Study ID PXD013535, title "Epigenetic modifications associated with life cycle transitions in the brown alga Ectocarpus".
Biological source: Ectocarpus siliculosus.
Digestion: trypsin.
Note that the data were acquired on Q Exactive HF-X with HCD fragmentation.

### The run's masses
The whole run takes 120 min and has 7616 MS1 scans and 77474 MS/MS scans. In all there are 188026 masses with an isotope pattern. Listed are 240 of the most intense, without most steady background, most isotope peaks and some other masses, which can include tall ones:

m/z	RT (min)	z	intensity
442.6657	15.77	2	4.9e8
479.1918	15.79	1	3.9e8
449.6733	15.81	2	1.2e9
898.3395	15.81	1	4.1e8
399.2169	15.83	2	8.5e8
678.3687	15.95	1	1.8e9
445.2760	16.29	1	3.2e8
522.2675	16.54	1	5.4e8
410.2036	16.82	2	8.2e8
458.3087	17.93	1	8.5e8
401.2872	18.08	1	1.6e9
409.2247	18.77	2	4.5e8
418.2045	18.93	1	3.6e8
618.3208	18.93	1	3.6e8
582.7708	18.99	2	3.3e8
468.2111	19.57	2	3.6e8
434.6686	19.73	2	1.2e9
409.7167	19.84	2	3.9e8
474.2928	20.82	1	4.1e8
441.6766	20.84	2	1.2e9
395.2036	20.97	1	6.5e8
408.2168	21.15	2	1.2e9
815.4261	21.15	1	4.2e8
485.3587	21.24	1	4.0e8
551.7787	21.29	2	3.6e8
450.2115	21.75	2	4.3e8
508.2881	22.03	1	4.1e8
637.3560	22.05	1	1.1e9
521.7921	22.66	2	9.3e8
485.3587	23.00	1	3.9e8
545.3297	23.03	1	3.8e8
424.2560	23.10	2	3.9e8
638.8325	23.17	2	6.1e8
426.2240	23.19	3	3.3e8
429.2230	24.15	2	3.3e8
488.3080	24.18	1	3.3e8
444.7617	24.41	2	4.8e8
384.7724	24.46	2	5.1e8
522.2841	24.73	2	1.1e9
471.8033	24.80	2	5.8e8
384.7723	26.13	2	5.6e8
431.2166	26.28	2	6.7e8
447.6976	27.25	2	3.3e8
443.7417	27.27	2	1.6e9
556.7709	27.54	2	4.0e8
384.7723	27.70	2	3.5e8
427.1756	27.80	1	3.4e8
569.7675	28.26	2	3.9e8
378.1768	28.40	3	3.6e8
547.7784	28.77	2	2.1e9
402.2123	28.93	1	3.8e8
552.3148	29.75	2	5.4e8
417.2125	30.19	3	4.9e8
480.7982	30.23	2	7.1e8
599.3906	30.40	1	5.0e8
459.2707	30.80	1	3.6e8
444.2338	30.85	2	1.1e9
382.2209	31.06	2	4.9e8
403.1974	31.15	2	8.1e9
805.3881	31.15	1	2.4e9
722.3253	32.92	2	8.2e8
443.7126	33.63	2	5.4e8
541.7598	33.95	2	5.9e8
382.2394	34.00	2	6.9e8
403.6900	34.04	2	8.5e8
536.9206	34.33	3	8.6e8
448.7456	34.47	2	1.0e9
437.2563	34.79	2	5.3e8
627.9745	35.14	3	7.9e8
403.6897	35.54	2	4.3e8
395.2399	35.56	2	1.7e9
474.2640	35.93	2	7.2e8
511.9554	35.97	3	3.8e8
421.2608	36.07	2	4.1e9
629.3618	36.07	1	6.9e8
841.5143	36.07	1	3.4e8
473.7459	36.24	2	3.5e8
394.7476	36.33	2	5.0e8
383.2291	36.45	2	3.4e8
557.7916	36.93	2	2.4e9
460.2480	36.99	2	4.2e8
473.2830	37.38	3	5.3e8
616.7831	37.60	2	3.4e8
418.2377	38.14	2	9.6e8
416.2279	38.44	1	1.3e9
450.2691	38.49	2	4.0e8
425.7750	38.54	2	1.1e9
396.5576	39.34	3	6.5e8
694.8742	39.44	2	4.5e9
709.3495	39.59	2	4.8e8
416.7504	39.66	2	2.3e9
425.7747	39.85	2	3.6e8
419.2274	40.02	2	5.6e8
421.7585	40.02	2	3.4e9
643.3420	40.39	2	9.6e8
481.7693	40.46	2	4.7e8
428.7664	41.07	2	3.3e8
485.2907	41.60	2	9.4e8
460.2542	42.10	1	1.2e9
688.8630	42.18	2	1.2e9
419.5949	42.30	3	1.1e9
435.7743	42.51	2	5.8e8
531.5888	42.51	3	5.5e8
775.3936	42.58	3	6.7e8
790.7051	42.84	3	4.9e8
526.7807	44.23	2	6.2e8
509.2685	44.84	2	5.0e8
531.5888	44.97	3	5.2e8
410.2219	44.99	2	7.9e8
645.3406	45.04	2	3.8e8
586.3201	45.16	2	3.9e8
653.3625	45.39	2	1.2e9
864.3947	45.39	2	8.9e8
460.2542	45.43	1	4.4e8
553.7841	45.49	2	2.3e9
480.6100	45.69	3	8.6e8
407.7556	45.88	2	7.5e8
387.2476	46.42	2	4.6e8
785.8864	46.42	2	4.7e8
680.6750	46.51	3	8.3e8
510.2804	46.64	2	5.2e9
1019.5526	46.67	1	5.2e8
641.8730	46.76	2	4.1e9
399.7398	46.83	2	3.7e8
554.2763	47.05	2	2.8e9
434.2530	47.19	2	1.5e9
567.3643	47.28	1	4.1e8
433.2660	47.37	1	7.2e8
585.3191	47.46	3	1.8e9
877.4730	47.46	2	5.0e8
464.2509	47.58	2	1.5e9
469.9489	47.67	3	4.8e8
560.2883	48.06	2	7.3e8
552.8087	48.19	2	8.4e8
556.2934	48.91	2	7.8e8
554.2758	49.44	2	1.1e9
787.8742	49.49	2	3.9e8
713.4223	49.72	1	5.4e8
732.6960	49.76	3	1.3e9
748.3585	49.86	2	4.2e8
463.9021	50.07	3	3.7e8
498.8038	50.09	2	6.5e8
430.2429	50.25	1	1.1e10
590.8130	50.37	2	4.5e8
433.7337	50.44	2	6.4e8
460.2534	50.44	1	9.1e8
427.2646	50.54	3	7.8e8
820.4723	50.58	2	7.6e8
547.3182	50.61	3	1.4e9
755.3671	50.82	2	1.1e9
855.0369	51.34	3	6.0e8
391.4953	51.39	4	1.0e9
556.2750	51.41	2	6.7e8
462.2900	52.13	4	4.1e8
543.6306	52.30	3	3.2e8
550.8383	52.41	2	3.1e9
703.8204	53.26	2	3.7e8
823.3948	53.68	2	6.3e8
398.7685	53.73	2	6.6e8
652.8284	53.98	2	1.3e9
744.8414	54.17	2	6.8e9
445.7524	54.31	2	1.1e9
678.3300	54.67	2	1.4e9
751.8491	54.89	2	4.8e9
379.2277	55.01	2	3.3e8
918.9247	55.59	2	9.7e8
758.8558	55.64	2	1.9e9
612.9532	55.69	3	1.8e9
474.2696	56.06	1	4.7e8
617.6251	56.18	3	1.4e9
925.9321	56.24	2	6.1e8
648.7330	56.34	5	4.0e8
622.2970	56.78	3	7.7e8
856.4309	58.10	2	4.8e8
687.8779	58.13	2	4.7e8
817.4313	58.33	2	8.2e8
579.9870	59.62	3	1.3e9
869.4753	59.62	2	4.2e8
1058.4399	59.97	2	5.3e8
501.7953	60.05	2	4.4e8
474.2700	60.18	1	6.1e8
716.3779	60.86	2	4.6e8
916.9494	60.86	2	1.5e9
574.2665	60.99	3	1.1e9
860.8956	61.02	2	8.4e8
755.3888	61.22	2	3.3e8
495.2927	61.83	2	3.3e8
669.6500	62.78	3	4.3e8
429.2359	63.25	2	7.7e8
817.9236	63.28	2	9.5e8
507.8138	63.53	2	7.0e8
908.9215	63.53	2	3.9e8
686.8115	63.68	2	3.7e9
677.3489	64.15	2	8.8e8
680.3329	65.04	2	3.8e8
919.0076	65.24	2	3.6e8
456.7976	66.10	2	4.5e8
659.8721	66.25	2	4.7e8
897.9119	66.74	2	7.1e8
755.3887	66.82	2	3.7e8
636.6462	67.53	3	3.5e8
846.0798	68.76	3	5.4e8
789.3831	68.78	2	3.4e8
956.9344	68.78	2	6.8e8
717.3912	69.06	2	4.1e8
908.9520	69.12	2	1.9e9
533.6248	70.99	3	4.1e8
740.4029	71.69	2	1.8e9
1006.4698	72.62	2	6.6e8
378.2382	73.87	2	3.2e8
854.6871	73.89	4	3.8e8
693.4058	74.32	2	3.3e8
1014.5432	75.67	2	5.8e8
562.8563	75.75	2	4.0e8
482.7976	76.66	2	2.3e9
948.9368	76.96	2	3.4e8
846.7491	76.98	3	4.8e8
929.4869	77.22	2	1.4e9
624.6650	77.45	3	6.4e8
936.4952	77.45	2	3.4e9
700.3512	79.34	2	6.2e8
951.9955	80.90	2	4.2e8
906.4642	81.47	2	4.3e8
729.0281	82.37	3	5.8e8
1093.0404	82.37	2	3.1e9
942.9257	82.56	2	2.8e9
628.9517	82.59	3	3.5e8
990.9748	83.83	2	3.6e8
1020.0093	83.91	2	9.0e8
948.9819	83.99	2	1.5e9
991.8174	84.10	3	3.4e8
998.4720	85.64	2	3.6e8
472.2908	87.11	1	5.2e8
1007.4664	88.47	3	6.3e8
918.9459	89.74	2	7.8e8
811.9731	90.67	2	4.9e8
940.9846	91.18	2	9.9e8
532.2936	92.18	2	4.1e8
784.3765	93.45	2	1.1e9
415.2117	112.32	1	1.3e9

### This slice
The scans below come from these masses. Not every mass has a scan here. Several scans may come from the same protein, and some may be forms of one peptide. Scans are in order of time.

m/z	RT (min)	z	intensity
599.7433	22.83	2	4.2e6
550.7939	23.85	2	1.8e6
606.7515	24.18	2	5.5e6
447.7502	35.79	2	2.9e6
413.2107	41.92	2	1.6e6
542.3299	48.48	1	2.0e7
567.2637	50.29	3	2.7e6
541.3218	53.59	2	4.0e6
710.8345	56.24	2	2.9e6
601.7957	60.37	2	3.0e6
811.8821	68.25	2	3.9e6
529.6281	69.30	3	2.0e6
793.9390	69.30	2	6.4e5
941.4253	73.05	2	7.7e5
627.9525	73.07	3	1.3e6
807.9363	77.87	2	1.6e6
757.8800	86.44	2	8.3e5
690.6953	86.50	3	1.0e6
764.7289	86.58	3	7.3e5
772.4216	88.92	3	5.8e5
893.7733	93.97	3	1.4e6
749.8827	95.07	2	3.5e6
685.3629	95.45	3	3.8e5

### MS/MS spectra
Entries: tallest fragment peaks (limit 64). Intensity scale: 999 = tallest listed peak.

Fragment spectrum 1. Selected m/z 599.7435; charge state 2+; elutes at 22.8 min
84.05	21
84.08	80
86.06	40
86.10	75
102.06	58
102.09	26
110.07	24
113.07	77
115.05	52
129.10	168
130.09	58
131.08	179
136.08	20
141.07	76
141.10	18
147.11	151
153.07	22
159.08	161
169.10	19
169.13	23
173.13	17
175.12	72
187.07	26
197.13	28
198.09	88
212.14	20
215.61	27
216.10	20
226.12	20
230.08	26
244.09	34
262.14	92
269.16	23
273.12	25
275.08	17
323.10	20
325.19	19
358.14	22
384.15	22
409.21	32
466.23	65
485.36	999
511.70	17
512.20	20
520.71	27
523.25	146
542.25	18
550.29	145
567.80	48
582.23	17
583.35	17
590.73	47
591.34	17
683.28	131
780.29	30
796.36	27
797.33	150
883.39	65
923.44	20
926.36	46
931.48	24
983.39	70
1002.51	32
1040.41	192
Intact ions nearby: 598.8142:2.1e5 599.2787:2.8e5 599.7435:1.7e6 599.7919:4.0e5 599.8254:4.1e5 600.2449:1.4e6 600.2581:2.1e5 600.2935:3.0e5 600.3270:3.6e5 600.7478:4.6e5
Interpreted peaks: 147.11 y1 +K; 262.14 y2 +D; 409.21 y3 +F; 466.23 y4 +G; 523.25 y5 +G; 683.28 y6 +C[Carbamidomethyl]; 797.33 y7 +N; 926.36 y8 +E; 983.39 y9 +G; 1040.41 y10 +G; 520.71 y10++; 159.08 b2 +GT; 216.10 b3 +G; 273.12 b4 +G; 129.10 y1-H2O; 130.09 y1-NH3; 780.29 y7-NH3; 511.70 y10-H2O++; 512.20 y10-NH3++; 141.07 b2-H2O; 198.09 b3-H2O; 384.15 b5-H2O; 131.08 a2; 115.05 int(GG); 187.07 int(GE); 244.09 int(EN); 275.08 int(NC[Carbamidomethyl]); 358.14 int(GGEN); 84.05 imm. E-H2O; 84.08 imm. K-NH3; 102.06 imm. E
Candidates:
1. GTGGENC[Carbamidomethyl]GGFDK (firm, 99%)

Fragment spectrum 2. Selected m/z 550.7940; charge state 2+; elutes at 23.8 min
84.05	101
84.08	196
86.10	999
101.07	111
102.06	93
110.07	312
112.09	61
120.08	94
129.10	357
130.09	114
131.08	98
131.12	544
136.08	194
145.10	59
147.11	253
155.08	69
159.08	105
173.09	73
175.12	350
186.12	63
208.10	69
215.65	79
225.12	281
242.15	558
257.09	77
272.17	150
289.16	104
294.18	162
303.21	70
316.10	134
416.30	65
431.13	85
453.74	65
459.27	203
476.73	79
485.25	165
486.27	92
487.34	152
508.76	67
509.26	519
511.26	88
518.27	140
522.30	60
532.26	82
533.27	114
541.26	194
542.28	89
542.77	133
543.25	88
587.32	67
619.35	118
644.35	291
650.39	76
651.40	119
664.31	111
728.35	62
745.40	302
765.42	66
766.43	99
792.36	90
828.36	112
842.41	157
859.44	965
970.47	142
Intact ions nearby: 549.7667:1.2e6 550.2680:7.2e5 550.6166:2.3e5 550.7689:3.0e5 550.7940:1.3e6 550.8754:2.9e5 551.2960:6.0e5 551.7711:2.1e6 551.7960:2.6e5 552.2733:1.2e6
Interpreted peaks: 175.12 y1 +R; 289.16 y2 +N; 459.27 y4 +GL; 587.32 y5 +Q; 644.35 y6 +G; 745.40 y7 +T; 859.44 y8 +N; 242.15 b2 +LQ; 842.41 y8-NH3; 970.47 y9-NH3; 485.25 y9-H2O++; 225.12 b2-NH3; 542.28 parent-NH3++; 131.08 int(TG-CO); 159.08 int(TG); 84.05 imm. Q-NH3; 86.10 imm. L/I; 101.07 imm. Q; 112.09 imm. R-NH3
Candidates:
1. LQNTGQGLNR (firm, 99%)

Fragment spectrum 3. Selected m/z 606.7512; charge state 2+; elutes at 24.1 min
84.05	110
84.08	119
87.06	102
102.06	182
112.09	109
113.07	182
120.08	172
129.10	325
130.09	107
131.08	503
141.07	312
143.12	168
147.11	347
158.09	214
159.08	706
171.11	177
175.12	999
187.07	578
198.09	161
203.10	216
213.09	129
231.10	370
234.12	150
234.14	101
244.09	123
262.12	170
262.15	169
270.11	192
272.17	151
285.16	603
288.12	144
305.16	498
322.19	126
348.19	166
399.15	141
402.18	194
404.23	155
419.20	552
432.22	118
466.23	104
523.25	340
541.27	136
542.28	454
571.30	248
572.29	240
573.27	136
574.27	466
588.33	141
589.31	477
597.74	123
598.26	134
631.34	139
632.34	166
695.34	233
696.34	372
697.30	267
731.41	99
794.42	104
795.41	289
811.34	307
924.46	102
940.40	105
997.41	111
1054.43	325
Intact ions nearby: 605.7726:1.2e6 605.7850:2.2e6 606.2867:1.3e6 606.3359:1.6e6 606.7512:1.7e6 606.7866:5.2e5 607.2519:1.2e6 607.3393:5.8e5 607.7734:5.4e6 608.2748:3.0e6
Compared with scan 1, the neutral mass is about 14.02 Da heavier. The peaks in common include that scan's b2, y1, y4 and y5. Shifted by that mass: scan 1's y6 to 697.30, y7 to 811.34, y9 to 997.41, y10 to 1054.43.
Interpreted peaks: 147.11 y1 +K; 466.23 y4 +GFD; 523.25 y5 +G; 697.30 y6 +C[Propionamide]; 811.34 y7 +N; 997.41 y9 +GE; 1054.43 y10 +G; 159.08 b2 +GT; 129.10 y1-H2O; 130.09 y1-NH3; 141.07 b2-H2O; 198.09 b3-H2O; 131.08 a2; 244.09 int(GGE); 262.12 int(GGF); 84.05 imm. E-H2O; 84.08 imm. K-NH3; 87.06 imm. N; 102.06 imm. E; 120.08 imm. F
Candidates:
1. GTGGENC[Propionamide]GGFDK (good, 90%)

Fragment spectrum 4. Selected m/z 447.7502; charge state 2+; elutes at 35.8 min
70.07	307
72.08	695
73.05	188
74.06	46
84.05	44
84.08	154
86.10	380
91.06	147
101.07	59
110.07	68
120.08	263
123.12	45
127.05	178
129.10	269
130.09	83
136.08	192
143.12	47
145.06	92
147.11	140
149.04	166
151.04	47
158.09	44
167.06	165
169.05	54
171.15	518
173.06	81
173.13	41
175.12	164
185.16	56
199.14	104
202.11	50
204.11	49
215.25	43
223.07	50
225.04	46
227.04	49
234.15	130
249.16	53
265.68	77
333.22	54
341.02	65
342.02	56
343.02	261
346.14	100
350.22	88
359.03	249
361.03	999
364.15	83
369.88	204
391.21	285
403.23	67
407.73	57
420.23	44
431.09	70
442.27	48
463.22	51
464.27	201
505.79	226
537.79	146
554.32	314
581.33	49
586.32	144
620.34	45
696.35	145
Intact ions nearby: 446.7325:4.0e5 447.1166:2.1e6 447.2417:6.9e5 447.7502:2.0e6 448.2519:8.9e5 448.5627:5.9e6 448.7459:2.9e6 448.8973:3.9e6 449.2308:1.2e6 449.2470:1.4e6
Interpreted peaks: 147.11 y1 +K; 234.15 y2 +S; 333.22 y3 +V; 581.33 y5 +TF; 696.35 y6 +D; 199.14 b2 +VV; 129.10 y1-H2O; 130.09 y1-NH3; 171.15 a2; 346.14 int(DTF-H2O); 364.15 int(DTF); 463.22 int(VDTF); 72.08 imm. V; 74.06 imm. T; 84.08 imm. K-NH3; 120.08 imm. F
Candidates:
1. VVDTFVSK (firm, 99%)

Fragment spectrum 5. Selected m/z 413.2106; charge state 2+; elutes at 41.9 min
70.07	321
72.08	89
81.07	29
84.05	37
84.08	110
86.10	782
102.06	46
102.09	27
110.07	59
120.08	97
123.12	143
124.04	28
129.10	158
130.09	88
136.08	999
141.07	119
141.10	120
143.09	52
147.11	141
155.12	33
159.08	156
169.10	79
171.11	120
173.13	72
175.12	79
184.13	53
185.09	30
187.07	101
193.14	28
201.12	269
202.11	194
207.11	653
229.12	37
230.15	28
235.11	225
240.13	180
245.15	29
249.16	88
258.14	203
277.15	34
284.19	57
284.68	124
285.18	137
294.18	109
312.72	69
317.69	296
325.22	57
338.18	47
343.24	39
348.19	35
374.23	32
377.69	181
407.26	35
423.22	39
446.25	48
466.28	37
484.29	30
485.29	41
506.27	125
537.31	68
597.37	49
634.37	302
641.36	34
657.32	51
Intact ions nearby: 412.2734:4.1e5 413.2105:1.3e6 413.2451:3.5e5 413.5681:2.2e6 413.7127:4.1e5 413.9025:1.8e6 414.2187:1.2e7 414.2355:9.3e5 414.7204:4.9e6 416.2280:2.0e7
Interpreted peaks: 147.11 y1 +K; 423.22 y3 +FE; 657.32 y5 +SF; 377.69 y6++ +P; 169.10 b2 +AP; 129.10 y1-H2O; 130.09 y1-NH3; 258.14 y2-H2O; 141.10 a2; 70.07 imm. P; 84.05 imm. E-H2O; 84.08 imm. K-NH3; 102.06 imm. E; 120.08 imm. F
Candidates:
1. APSFFEK (good, 95%)
Likely interfering peptide: AYLGSLPAYRK (3+), giving 235.11 b2; 348.19 b3; 466.28 y3; 537.31 y4; 634.37 y5

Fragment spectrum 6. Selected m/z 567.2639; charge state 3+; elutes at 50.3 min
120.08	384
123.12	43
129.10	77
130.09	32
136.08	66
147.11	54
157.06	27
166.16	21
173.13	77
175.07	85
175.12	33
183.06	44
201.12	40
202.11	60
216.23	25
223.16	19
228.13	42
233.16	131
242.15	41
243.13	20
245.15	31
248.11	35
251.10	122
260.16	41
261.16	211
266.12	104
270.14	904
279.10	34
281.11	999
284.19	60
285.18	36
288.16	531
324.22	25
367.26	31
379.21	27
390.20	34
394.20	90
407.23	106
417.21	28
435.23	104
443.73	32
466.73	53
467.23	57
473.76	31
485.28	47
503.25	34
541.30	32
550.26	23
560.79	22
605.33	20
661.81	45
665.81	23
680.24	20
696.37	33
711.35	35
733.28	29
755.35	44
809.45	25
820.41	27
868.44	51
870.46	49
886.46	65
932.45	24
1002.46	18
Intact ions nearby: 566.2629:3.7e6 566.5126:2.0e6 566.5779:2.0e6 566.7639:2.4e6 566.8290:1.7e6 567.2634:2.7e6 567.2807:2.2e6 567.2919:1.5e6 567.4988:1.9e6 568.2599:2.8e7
Interpreted peaks: 175.12 y1 +R; 886.46 y7; 443.73 y7++; 560.79 y9++ +SF; 661.81 y11++ +SD; 711.35 y12++ +V; 279.10 b2 +DY; 435.23 y7-NH3++; 251.10 a2; 120.08 imm. F; 136.08 imm. Y
Candidates:
1. DYVSDSFPKEEVER (good, 90%)

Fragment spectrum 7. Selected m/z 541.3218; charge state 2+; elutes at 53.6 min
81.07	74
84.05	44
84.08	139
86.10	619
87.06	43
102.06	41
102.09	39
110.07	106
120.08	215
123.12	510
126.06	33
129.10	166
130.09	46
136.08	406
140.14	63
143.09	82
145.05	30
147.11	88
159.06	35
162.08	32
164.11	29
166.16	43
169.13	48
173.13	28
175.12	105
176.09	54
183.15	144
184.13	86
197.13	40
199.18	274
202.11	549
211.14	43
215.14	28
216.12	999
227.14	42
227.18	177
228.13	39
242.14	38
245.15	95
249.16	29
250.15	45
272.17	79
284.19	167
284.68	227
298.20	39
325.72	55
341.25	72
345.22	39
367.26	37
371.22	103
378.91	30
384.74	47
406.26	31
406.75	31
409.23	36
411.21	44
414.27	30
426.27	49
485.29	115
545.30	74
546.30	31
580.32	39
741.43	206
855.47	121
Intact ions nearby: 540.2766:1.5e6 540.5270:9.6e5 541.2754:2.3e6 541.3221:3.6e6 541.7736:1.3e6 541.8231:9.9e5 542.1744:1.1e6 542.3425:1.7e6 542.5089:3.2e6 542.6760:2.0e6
Interpreted peaks: 175.12 y1 +R; 345.22 y3 +AV; 545.30 y5 +AE; 741.43 y7 +PV; 371.22 y7++; 855.47 y8 +N; 227.18 b2 +IL; 199.18 a2; 84.05 imm. E-H2O; 86.10 imm. L/I; 87.06 imm. N; 102.06 imm. E
Candidates:
1. ILNPVAEAVR (firm, 99%)

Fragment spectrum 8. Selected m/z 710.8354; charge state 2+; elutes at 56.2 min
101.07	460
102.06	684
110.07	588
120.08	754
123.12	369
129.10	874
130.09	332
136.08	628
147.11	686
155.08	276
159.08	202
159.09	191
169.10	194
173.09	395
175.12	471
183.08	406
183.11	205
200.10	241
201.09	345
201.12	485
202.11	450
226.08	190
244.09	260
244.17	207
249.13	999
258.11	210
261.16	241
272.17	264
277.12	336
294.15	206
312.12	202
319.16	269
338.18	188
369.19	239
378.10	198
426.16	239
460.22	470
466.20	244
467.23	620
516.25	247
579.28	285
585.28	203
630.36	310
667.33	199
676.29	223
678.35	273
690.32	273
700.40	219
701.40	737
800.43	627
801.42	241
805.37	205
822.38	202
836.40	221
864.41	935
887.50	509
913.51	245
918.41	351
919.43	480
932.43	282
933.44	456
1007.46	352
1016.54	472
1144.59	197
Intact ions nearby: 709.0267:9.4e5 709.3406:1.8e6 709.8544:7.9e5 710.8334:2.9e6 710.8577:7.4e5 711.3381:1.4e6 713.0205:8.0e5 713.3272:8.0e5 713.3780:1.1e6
Interpreted peaks: 147.11 y1 +K; 319.16 y3 +GD; 466.20 y4 +M[Oxidation]; 579.28 y5 +L; 678.35 y6 +V; 864.41 y8 +GE; 201.09 b2 +EA; 129.10 y1-H2O; 130.09 y1-NH3; 183.08 b2-H2O; 312.12 b3-H2O; 426.16 b4-H2O; 102.06 a1; 173.09 a2
Candidates:
1. EAENLGEVLM[Oxidation]GDK (firm, 99%)

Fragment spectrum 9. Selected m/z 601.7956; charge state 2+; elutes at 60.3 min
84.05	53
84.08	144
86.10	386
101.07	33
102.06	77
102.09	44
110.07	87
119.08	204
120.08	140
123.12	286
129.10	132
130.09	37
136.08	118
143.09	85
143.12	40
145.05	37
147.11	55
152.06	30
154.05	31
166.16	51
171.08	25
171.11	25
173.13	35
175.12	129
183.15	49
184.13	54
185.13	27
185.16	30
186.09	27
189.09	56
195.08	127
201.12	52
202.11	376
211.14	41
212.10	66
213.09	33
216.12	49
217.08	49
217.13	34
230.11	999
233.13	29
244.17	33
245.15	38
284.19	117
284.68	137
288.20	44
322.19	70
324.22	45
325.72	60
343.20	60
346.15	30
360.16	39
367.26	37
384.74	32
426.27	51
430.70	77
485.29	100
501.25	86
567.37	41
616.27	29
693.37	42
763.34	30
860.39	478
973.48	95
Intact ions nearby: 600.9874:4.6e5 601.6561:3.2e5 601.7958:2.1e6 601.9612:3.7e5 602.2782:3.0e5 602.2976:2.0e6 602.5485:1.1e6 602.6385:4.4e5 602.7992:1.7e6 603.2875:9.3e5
Interpreted peaks: 175.12 y1 +R; 501.25 y3 +YY; 616.27 y4 +D; 763.34 y5 +F; 860.39 y6 +P; 430.70 y6++; 973.48 y7 +I; 230.11 b2 +TQ; 343.20 b3 +I; 212.10 b2-H2O; 213.09 b2-NH3; 183.15 int(IP-CO); 211.14 int(IP); 360.16 int(PFD); 84.05 imm. Q-NH3; 86.10 imm. L/I; 101.07 imm. Q; 120.08 imm. F; 136.08 imm. Y
Candidates:
1. TQIPFDYYR (firm, 99%)

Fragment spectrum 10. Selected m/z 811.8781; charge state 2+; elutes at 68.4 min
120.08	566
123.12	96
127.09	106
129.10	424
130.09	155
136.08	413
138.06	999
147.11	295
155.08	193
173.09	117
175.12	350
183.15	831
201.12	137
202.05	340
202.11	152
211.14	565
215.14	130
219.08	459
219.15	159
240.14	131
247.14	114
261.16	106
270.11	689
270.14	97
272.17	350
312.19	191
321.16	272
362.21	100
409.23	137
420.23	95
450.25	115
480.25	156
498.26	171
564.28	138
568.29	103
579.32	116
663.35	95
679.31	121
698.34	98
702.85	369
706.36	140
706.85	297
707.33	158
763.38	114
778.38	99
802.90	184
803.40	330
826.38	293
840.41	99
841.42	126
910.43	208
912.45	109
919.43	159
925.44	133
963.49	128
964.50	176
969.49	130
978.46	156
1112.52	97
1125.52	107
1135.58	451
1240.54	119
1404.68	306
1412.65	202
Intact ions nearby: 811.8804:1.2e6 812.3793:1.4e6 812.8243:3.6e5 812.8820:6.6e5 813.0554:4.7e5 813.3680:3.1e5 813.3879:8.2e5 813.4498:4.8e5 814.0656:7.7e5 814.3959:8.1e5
Interpreted peaks: 147.11 y1 +K; 261.16 y2 +N; 362.21 y3 +T; 564.28 y5 +AM; 679.31 y6 +D; 826.38 y7 +F; 925.44 y8 +V; 1135.58 y10 +PL; 568.29 y10++; 1404.68 y13 +PGD; 702.85 y13++; 219.08 b2 +AM[Oxidation]; 129.10 y1-H2O; 130.09 y1-NH3; 155.08 b2-CH4SO; 1112.52 b11-H2O; 1412.65 b14-CH4SO; 270.11 int(PGD); 480.25 int(PGDPL); 579.32 int(PGDPLV); 120.08 imm. F
Candidates:
1. AM[Oxidation]PGDPLVFDAMTNK (firm, 99%)

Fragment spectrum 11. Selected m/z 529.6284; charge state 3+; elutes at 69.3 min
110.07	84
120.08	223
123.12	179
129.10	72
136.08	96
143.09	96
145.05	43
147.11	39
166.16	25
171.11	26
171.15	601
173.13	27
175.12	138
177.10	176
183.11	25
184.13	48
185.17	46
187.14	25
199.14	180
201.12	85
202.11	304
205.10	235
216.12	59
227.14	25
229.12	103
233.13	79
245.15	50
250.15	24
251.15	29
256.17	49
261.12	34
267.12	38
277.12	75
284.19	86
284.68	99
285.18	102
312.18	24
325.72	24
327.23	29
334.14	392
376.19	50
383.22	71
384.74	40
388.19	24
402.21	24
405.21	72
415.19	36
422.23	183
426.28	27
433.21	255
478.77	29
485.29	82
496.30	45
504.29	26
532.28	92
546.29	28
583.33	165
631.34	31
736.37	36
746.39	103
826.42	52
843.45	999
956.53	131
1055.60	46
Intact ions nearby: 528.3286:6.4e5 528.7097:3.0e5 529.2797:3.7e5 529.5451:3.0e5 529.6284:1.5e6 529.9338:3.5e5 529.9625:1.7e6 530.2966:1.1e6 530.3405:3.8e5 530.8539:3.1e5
Interpreted peaks: 175.12 y1 +R; 312.18 y2 +H; 383.22 y3 +A; 496.30 y4 +I; 583.33 y5 +S; 746.39 y6 +Y; 843.45 y7 +P; 422.23 y7++; 956.53 y8 +I; 478.77 y8++; 1055.60 y9 +V; 199.14 b2 +VV; 256.17 b3 +G; 532.28 b5 +FE; 826.42 y7-NH3; 171.15 a2; 173.13 int(SI-CO); 177.10 int(GF-CO); 183.11 int(SI-H2O); 201.12 int(SI); 205.10 int(GF); 229.12 int(EV); 233.13 int(PY-CO); 261.12 int(PY); 277.12 int(FE); 334.14 int(GFE); 376.19 int(FEV); 433.21 int(VGFE); 110.07 imm. H; 120.08 imm. F; 136.08 imm. Y
Candidates:
1. VVGFEVIPYSIAHR (firm, 99%)

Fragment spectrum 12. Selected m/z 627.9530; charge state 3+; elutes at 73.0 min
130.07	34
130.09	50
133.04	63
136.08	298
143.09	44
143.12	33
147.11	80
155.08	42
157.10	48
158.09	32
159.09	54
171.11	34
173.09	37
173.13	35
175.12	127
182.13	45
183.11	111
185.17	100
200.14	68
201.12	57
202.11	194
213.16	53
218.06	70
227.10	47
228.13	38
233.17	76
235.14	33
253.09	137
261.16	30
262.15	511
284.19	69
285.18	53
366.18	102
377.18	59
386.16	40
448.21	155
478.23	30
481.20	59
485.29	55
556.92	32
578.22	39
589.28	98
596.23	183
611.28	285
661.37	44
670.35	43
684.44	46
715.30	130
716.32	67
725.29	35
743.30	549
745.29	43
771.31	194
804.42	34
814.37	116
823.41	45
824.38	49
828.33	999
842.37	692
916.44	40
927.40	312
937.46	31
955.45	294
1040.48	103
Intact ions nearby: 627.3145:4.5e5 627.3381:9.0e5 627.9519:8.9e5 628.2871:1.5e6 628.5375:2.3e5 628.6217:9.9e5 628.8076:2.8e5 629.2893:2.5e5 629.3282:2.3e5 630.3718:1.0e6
Interpreted peaks: 175.12 y1 +R; 262.15 y2 +S; 377.18 y3 +D; 448.21 y4 +A; 611.28 y5 +Y; 771.31 y6 +C[Carbamidomethyl]; 386.16 y6++; 828.33 y7 +G; 927.40 y8 +V; 1040.48 y9 +L; 253.09 b2 +DH; 366.18 b3 +L; 481.20 b4 +D; 596.23 b5 +D; 743.30 b6 +F; 842.37 b7 +V; 955.45 b8 +L; 478.23 b8++; 158.09 y1-NH3; 578.22 b5-H2O; 725.29 b6-H2O; 715.30 a6; 814.37 a7; 157.10 int(VG); 185.17 int(VL-CO); 213.16 int(VL); 218.06 int(GC[Carbamidomethyl]); 133.04 imm. C(cam); 136.08 imm. Y
Candidates:
1. DHLDDFVLVGC[Carbamidomethyl]YADSR (firm, 99%)

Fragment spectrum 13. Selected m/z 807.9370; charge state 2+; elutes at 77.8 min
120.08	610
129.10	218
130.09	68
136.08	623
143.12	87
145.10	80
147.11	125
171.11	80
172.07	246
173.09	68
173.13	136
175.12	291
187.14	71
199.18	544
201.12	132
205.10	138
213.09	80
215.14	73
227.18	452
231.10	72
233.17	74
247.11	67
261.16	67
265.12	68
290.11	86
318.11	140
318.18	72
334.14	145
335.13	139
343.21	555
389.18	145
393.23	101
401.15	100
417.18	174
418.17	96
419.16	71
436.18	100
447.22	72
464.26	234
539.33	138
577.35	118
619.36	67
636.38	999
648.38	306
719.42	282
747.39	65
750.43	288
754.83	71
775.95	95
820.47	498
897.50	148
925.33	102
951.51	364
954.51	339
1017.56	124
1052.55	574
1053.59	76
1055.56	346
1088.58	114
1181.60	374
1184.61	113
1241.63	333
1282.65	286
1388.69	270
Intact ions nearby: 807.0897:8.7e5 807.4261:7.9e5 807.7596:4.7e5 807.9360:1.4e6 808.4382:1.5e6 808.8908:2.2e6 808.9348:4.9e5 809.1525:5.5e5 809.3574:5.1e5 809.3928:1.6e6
Interpreted peaks: 175.12 y1 +R; 343.21 y3 +PA; 539.33 y5 +PV; 636.38 y6 +P; 750.43 y7 +N; 897.50 y8 +F; 954.51 y9 +G; 1055.56 y10 +T; 1184.61 y11 +E; 1241.63 y12 +G; 1388.69 y13 +F; 227.18 b2 +LL; 199.18 a2; 205.10 int(FG); 213.09 int(ET-H2O); 231.10 int(ET); 233.17 int(LF-CO); 261.16 int(LF); 318.18 int(LFG); 334.14 int(FGE); 447.22 int(LFGE); 120.08 imm. F
Candidates:
1. LLFGETGFNPPVPAR (firm, 99%)

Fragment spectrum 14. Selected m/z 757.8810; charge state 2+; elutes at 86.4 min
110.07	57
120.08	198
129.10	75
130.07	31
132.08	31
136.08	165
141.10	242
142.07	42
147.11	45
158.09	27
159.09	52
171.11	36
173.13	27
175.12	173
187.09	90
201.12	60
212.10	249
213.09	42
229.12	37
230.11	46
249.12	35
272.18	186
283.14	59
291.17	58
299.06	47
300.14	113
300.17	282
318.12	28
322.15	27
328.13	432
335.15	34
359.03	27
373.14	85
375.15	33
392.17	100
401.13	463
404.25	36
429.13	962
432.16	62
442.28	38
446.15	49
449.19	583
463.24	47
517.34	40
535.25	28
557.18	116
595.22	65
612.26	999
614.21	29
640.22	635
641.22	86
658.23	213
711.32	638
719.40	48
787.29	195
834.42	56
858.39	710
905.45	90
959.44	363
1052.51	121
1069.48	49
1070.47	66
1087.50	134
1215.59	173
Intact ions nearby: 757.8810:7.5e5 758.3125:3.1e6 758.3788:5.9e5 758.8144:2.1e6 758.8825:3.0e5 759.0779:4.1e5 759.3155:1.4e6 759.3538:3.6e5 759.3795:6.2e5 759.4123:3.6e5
Interpreted peaks: 147.11 y1 +K; 291.17 y3 +SG; 404.25 y4 +L; 517.34 y5 +L; 719.40 y7 +SD; 834.42 y8 +D; 905.45 y9 +A; 1052.51 y10 +F; 1215.59 y11 +Y; 300.17 b2 +LW; 463.24 b3 +Y; 129.10 y1-H2O; 272.18 a2; 120.08 imm. F; 136.08 imm. Y; 159.09 imm. W
Candidates:
1. LWYFADSDLLSGK (firm, 99%)

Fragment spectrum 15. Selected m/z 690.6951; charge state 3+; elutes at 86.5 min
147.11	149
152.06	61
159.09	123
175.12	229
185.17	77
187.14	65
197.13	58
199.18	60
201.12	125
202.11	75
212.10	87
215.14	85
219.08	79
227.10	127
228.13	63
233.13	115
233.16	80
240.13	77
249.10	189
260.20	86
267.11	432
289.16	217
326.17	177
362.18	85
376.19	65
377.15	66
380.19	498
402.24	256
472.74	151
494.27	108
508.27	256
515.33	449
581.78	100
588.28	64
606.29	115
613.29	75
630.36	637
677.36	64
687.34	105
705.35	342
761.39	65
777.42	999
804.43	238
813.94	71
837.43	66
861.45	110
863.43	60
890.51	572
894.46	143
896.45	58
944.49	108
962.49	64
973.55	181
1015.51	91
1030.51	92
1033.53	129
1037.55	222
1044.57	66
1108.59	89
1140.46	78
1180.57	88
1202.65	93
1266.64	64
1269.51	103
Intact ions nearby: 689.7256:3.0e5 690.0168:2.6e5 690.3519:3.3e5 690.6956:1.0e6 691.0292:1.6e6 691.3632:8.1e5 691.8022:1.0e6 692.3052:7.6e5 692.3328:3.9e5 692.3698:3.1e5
Interpreted peaks: 175.12 y1 +R; 289.16 y2 +N; 402.24 y3 +L; 515.33 y4 +I; 630.36 y5 +D; 777.42 y6 +F; 890.51 y7 +L; 1037.55 y8 +M[Oxidation]; 1108.59 y9 +A; 1266.64 y11 +GT; 267.11 b2 +EH; 380.19 b3 +L; 606.29 b5 +PE; 705.35 b6 +V; 804.43 b7 +V; 861.45 b8 +G; 962.49 b9 +T; 1033.53 b10 +A; 1180.57 b11 +M[Oxidation]; 973.55 y8-CH4SO; 1202.65 y11-CH4SO; 837.43 y15-NH3++; 249.10 b2-H2O; 362.18 b3-H2O; 588.28 b5-H2O; 687.34 b6-H2O; 944.49 b9-H2O; 472.74 b9-H2O++; 1015.51 b10-H2O; 508.27 b10-H2O++; 581.78 b11-H2O++; 677.36 a6; 219.08 int(AM[Oxidation]); 227.10 int(PE); 228.13 int(LN); 326.17 int(PEV); 377.15 int(GTAM[Oxidation])
Candidates:
1. EHLPEVVGTAM[Oxidation]LFDILNR (firm, 99%)

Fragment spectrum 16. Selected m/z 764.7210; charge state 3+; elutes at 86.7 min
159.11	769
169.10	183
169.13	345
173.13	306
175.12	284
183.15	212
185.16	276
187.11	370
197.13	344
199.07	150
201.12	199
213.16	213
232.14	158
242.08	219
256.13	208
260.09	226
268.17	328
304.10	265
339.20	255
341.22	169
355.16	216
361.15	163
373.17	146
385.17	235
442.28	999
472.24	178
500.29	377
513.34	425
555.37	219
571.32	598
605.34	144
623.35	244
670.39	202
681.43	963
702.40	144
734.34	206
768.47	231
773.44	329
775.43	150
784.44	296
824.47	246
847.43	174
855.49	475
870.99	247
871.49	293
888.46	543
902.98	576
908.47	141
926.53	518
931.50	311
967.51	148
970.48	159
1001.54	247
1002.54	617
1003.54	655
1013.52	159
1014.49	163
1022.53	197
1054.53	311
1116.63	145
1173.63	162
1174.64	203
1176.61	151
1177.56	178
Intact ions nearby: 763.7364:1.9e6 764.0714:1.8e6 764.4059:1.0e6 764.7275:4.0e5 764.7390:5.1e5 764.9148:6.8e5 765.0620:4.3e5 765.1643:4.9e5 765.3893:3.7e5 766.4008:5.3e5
Interpreted peaks: 175.12 y1 +R; 500.29 y4 +PVE; 571.32 y5 +A; 670.39 y6 +V; 784.44 y7 +N; 931.50 y8 +F; 1002.54 y9 +A; 847.43 y15++; 213.16 b2 +VL; 1014.49 b10; 1177.56 b11 +Y; 185.16 a2; 1003.54 y9 13C
Candidates:
1. VLDSIADANN[Deamidated]YIAFNVAPVER (tentative, 55%)
2. VLDSIADAN[Deamidated]NYIAFNVAPVER (speculative, 35%)

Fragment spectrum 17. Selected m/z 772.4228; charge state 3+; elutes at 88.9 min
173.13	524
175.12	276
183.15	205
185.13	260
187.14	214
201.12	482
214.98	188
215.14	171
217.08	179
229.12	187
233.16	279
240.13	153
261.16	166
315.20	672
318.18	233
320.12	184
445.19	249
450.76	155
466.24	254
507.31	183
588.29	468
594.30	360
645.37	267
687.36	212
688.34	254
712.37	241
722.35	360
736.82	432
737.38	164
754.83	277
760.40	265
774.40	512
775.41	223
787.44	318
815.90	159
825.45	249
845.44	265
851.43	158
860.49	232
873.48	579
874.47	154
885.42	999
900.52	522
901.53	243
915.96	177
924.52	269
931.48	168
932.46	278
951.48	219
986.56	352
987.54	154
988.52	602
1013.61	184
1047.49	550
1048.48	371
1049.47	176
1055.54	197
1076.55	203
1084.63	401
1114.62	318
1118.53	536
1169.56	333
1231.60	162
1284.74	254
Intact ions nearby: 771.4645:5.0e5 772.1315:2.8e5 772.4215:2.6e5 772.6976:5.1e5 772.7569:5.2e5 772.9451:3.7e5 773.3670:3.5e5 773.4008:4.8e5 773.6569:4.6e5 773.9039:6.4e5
Interpreted peaks: no assignments
Candidates: unknown

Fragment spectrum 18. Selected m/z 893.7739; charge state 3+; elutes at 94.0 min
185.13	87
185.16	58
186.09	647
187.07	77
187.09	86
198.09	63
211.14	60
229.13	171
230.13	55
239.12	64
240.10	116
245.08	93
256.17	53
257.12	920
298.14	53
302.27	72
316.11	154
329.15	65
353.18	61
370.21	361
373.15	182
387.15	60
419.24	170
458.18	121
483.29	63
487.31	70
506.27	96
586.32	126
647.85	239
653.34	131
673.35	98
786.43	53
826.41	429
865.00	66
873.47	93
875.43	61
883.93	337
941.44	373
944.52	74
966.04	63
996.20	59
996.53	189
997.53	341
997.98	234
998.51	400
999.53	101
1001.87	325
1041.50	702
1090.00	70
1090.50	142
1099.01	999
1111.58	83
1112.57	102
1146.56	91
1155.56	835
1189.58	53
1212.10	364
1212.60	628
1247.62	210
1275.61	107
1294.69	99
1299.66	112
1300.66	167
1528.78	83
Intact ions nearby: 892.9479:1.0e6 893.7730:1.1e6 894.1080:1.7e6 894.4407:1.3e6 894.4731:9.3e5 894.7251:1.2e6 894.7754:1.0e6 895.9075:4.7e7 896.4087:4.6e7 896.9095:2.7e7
Interpreted peaks: 487.31 y4; 1294.69 y11; 647.85 y11++; 826.41 y14++ +NQD; 883.93 y15++ +D; 941.44 y16++ +D; 997.98 y17++ +L; 1041.50 y18++ +S; 1099.01 y19++ +D; 1155.56 y20++ +L; 1212.10 y21++ +L; 1247.62 y22++ +A; 186.09 b2 +NA; 257.12 b3 +A; 370.21 b4 +L; 483.29 b5 +L; 1090.00 y19-H2O++; 1090.50 y19-NH3++; 1146.56 y20-H2O++; 239.12 b3-H2O; 240.10 b3-NH3; 353.18 b4-NH3; 229.13 a3; 185.13 int(AL); 187.07 int(DA); 256.17 int(AAL); 1212.60 y21++ 13C
Candidates:
1. NAALLDSLDDNQDAFAEIFEVGRR (good, 90%)
Likely interfering peptide: AWDLSTNPFVFPYAR (2+), giving 373.15 b3; 506.27 y4; 653.34 y5; 996.53 y8

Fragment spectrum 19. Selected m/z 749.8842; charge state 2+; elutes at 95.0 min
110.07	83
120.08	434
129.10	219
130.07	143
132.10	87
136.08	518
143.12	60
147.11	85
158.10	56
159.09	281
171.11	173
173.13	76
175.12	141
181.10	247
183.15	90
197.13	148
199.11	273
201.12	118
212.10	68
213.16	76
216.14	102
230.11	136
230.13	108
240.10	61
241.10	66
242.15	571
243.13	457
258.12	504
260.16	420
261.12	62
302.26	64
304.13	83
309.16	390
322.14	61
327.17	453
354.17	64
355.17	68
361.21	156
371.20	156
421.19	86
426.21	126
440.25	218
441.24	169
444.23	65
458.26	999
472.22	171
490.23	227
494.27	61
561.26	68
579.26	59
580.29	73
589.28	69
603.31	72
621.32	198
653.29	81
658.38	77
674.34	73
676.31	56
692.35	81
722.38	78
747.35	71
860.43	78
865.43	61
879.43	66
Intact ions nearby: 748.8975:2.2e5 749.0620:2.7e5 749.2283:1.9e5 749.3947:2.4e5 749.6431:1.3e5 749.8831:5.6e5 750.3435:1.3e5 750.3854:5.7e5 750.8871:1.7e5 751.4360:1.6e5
Interpreted peaks: 132.10 y1 +L; 260.16 y2 +Q; 361.21 y3 +T; 458.26 y4 +P; 621.32 y5 +Y; 258.12 b2 +WA; 242.15 y2-H2O; 243.13 y2-NH3; 440.25 y4-H2O; 441.24 y4-NH3; 860.43 b8-H2O; 230.13 a2; 171.11 int(PT-CO); 173.13 int(LS-CO); 181.10 int(PT-H2O); 199.11 int(PT); 201.12 int(LS); 212.10 int(TQ-H2O); 230.11 int(TQ); 261.12 int(YP); 304.13 int(YSA-H2O); 309.16 int(PTQ-H2O); 322.14 int(YSA); 327.17 int(PTQ); 490.23 int(YPTQ); 136.08 imm. Y; 159.09 imm. W
Candidates:
1. WALSVYSAYPTQL (good, 95%)

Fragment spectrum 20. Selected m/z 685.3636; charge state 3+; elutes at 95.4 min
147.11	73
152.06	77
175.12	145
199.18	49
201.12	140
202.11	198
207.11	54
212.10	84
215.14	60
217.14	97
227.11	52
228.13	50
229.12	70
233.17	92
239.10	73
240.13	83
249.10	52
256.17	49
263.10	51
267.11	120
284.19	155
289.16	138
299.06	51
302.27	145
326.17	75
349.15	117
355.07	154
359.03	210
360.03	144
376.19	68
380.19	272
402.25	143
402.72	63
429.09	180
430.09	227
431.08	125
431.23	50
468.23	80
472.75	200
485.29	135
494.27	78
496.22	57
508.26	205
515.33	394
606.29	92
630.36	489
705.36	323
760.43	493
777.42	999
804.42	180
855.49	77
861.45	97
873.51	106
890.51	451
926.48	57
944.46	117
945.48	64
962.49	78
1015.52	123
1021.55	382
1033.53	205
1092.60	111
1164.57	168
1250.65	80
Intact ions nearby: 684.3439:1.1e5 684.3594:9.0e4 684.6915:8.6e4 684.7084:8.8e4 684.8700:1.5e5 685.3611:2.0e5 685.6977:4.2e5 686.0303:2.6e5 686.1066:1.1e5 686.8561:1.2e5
Relative to scan 15, this peptide measures about 15.99 Da lighter. Shared peaks include that scan's b9, b10, y1, y2, y4, y5, y6 and y7. Moved by the same mass: scan 15's b11 to 1164.57, y8 to 1021.55, y9 to 1092.60, y11 to 1250.65.
Interpreted peaks: 175.12 y1 +R; 289.16 y2 +N; 515.33 y4 +IL; 630.36 y5 +D; 777.42 y6 +F; 890.51 y7 +L; 1021.55 y8 +M; 1092.60 y9 +A; 1250.65 y11 +GT; 267.11 b2 +EH; 380.19 b3 +L; 606.29 b5 +PE; 705.36 b6 +V; 804.42 b7 +V; 402.72 b7++; 861.45 b8 +G; 431.23 b8++; 962.49 b9 +T; 1033.53 b10 +A; 1164.57 b11 +M; 249.10 b2-H2O; 472.75 b9-H2O++; 1015.52 b10-H2O; 508.26 b10-H2O++; 201.12 int(EV-CO); 227.11 int(PE); 228.13 int(LN); 229.12 int(EV); 256.17 int(VVG); 263.10 int(FD); 326.17 int(PEV)
Candidates:
1. EHLPEVVGTAMLFDILNR (firm, 99%)

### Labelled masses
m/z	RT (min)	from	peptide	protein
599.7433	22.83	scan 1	GTGGENC[Carbamidomethyl]GGFDK	WSC domain-containing protein (D7G445)
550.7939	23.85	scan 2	LQNTGQGLNR	B box-type domain-containing protein (D7G209)
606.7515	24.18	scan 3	GTGGENC[Propionamide]GGFDK	WSC domain-containing protein (D7G445)
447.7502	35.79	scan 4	VVDTFVSK	Alkylhydroperoxidase (D7FVW0)
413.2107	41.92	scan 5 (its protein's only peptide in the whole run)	APSFFEK	HIG1 domain-containing protein (D8LDH4) (rests on one peptide)
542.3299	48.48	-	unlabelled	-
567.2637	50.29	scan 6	DYVSDSFPKEEVER	B box-type domain-containing protein (D7G209)
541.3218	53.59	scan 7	ILNPVAEAVR	B box-type domain-containing protein (D7G209)
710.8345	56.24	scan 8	EAENLGEVLM[Oxidation]GDK	Transmembrane 9 superfamily member (D7FKX0)
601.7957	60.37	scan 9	TQIPFDYYR	Transmembrane 9 superfamily member (D7FKX0)
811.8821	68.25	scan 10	AM[Oxidation]PGDPLVFDAMTNK	WSC domain-containing protein (D7G445)
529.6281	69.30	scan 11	VVGFEVIPYSIAHR	Transmembrane 9 superfamily member (D7FKX0)
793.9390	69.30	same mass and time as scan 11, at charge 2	VVGFEVIPYSIAHR	Transmembrane 9 superfamily member (D7FKX0)
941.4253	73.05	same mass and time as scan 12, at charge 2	DHLDDFVLVGC[Carbamidomethyl]YADSR	WSC domain-containing protein (D7G445)
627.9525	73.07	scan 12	DHLDDFVLVGC[Carbamidomethyl]YADSR	WSC domain-containing protein (D7G445)
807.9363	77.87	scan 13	LLFGETGFNPPVPAR	Alkylhydroperoxidase (D7FVW0)
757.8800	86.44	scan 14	LWYFADSDLLSGK	B box-type domain-containing protein (D7G209)
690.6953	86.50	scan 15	EHLPEVVGTAM[Oxidation]LFDILNR	Alkylhydroperoxidase (D7FVW0)
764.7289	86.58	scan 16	VLDSIADANN[Deamidated]YIAFNVAPVER (uncertain)	B box-type domain-containing protein (D7G209)
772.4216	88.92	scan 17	unlabelled	-
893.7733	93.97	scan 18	NAALLDSLDDNQDAFAEIFEVGRR	B box-type domain-containing protein (D7G209)
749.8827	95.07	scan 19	WALSVYSAYPTQL	WSC domain-containing protein (D7G445)
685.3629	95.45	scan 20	EHLPEVVGTAMLFDILNR	Alkylhydroperoxidase (D7FVW0)

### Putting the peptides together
- Scans 1, 3, 10, 12 and 19: 4 peptides of WSC domain-containing protein (Esi_0546_0003, D7G445). These scans cover residues 26-41, 105-116, 144-158 and 218-230 of its 230 residues.
- Scans 2, 6, 7, 14, 16 and 18: 6 peptides of B box-type domain-containing protein (Esi_0046_0133, D7G209). These scans cover residues 274-297, 389-423, 518-530, 535-544 and 598-607 of its 697 residues.
- Scans 4, 13, 15 and 20: 3 peptides of Alkylhydroperoxidase (Esi_0003_0065, D7FVW0). These scans cover residues 56-70 and 188-213 of its 470 residues.
- Scans 8, 9 and 11: 3 peptides of Transmembrane 9 superfamily member (Esi_0149_0070, D7FKX0). These scans cover residues 52-60, 72-84 and 183-196 of its 646 residues.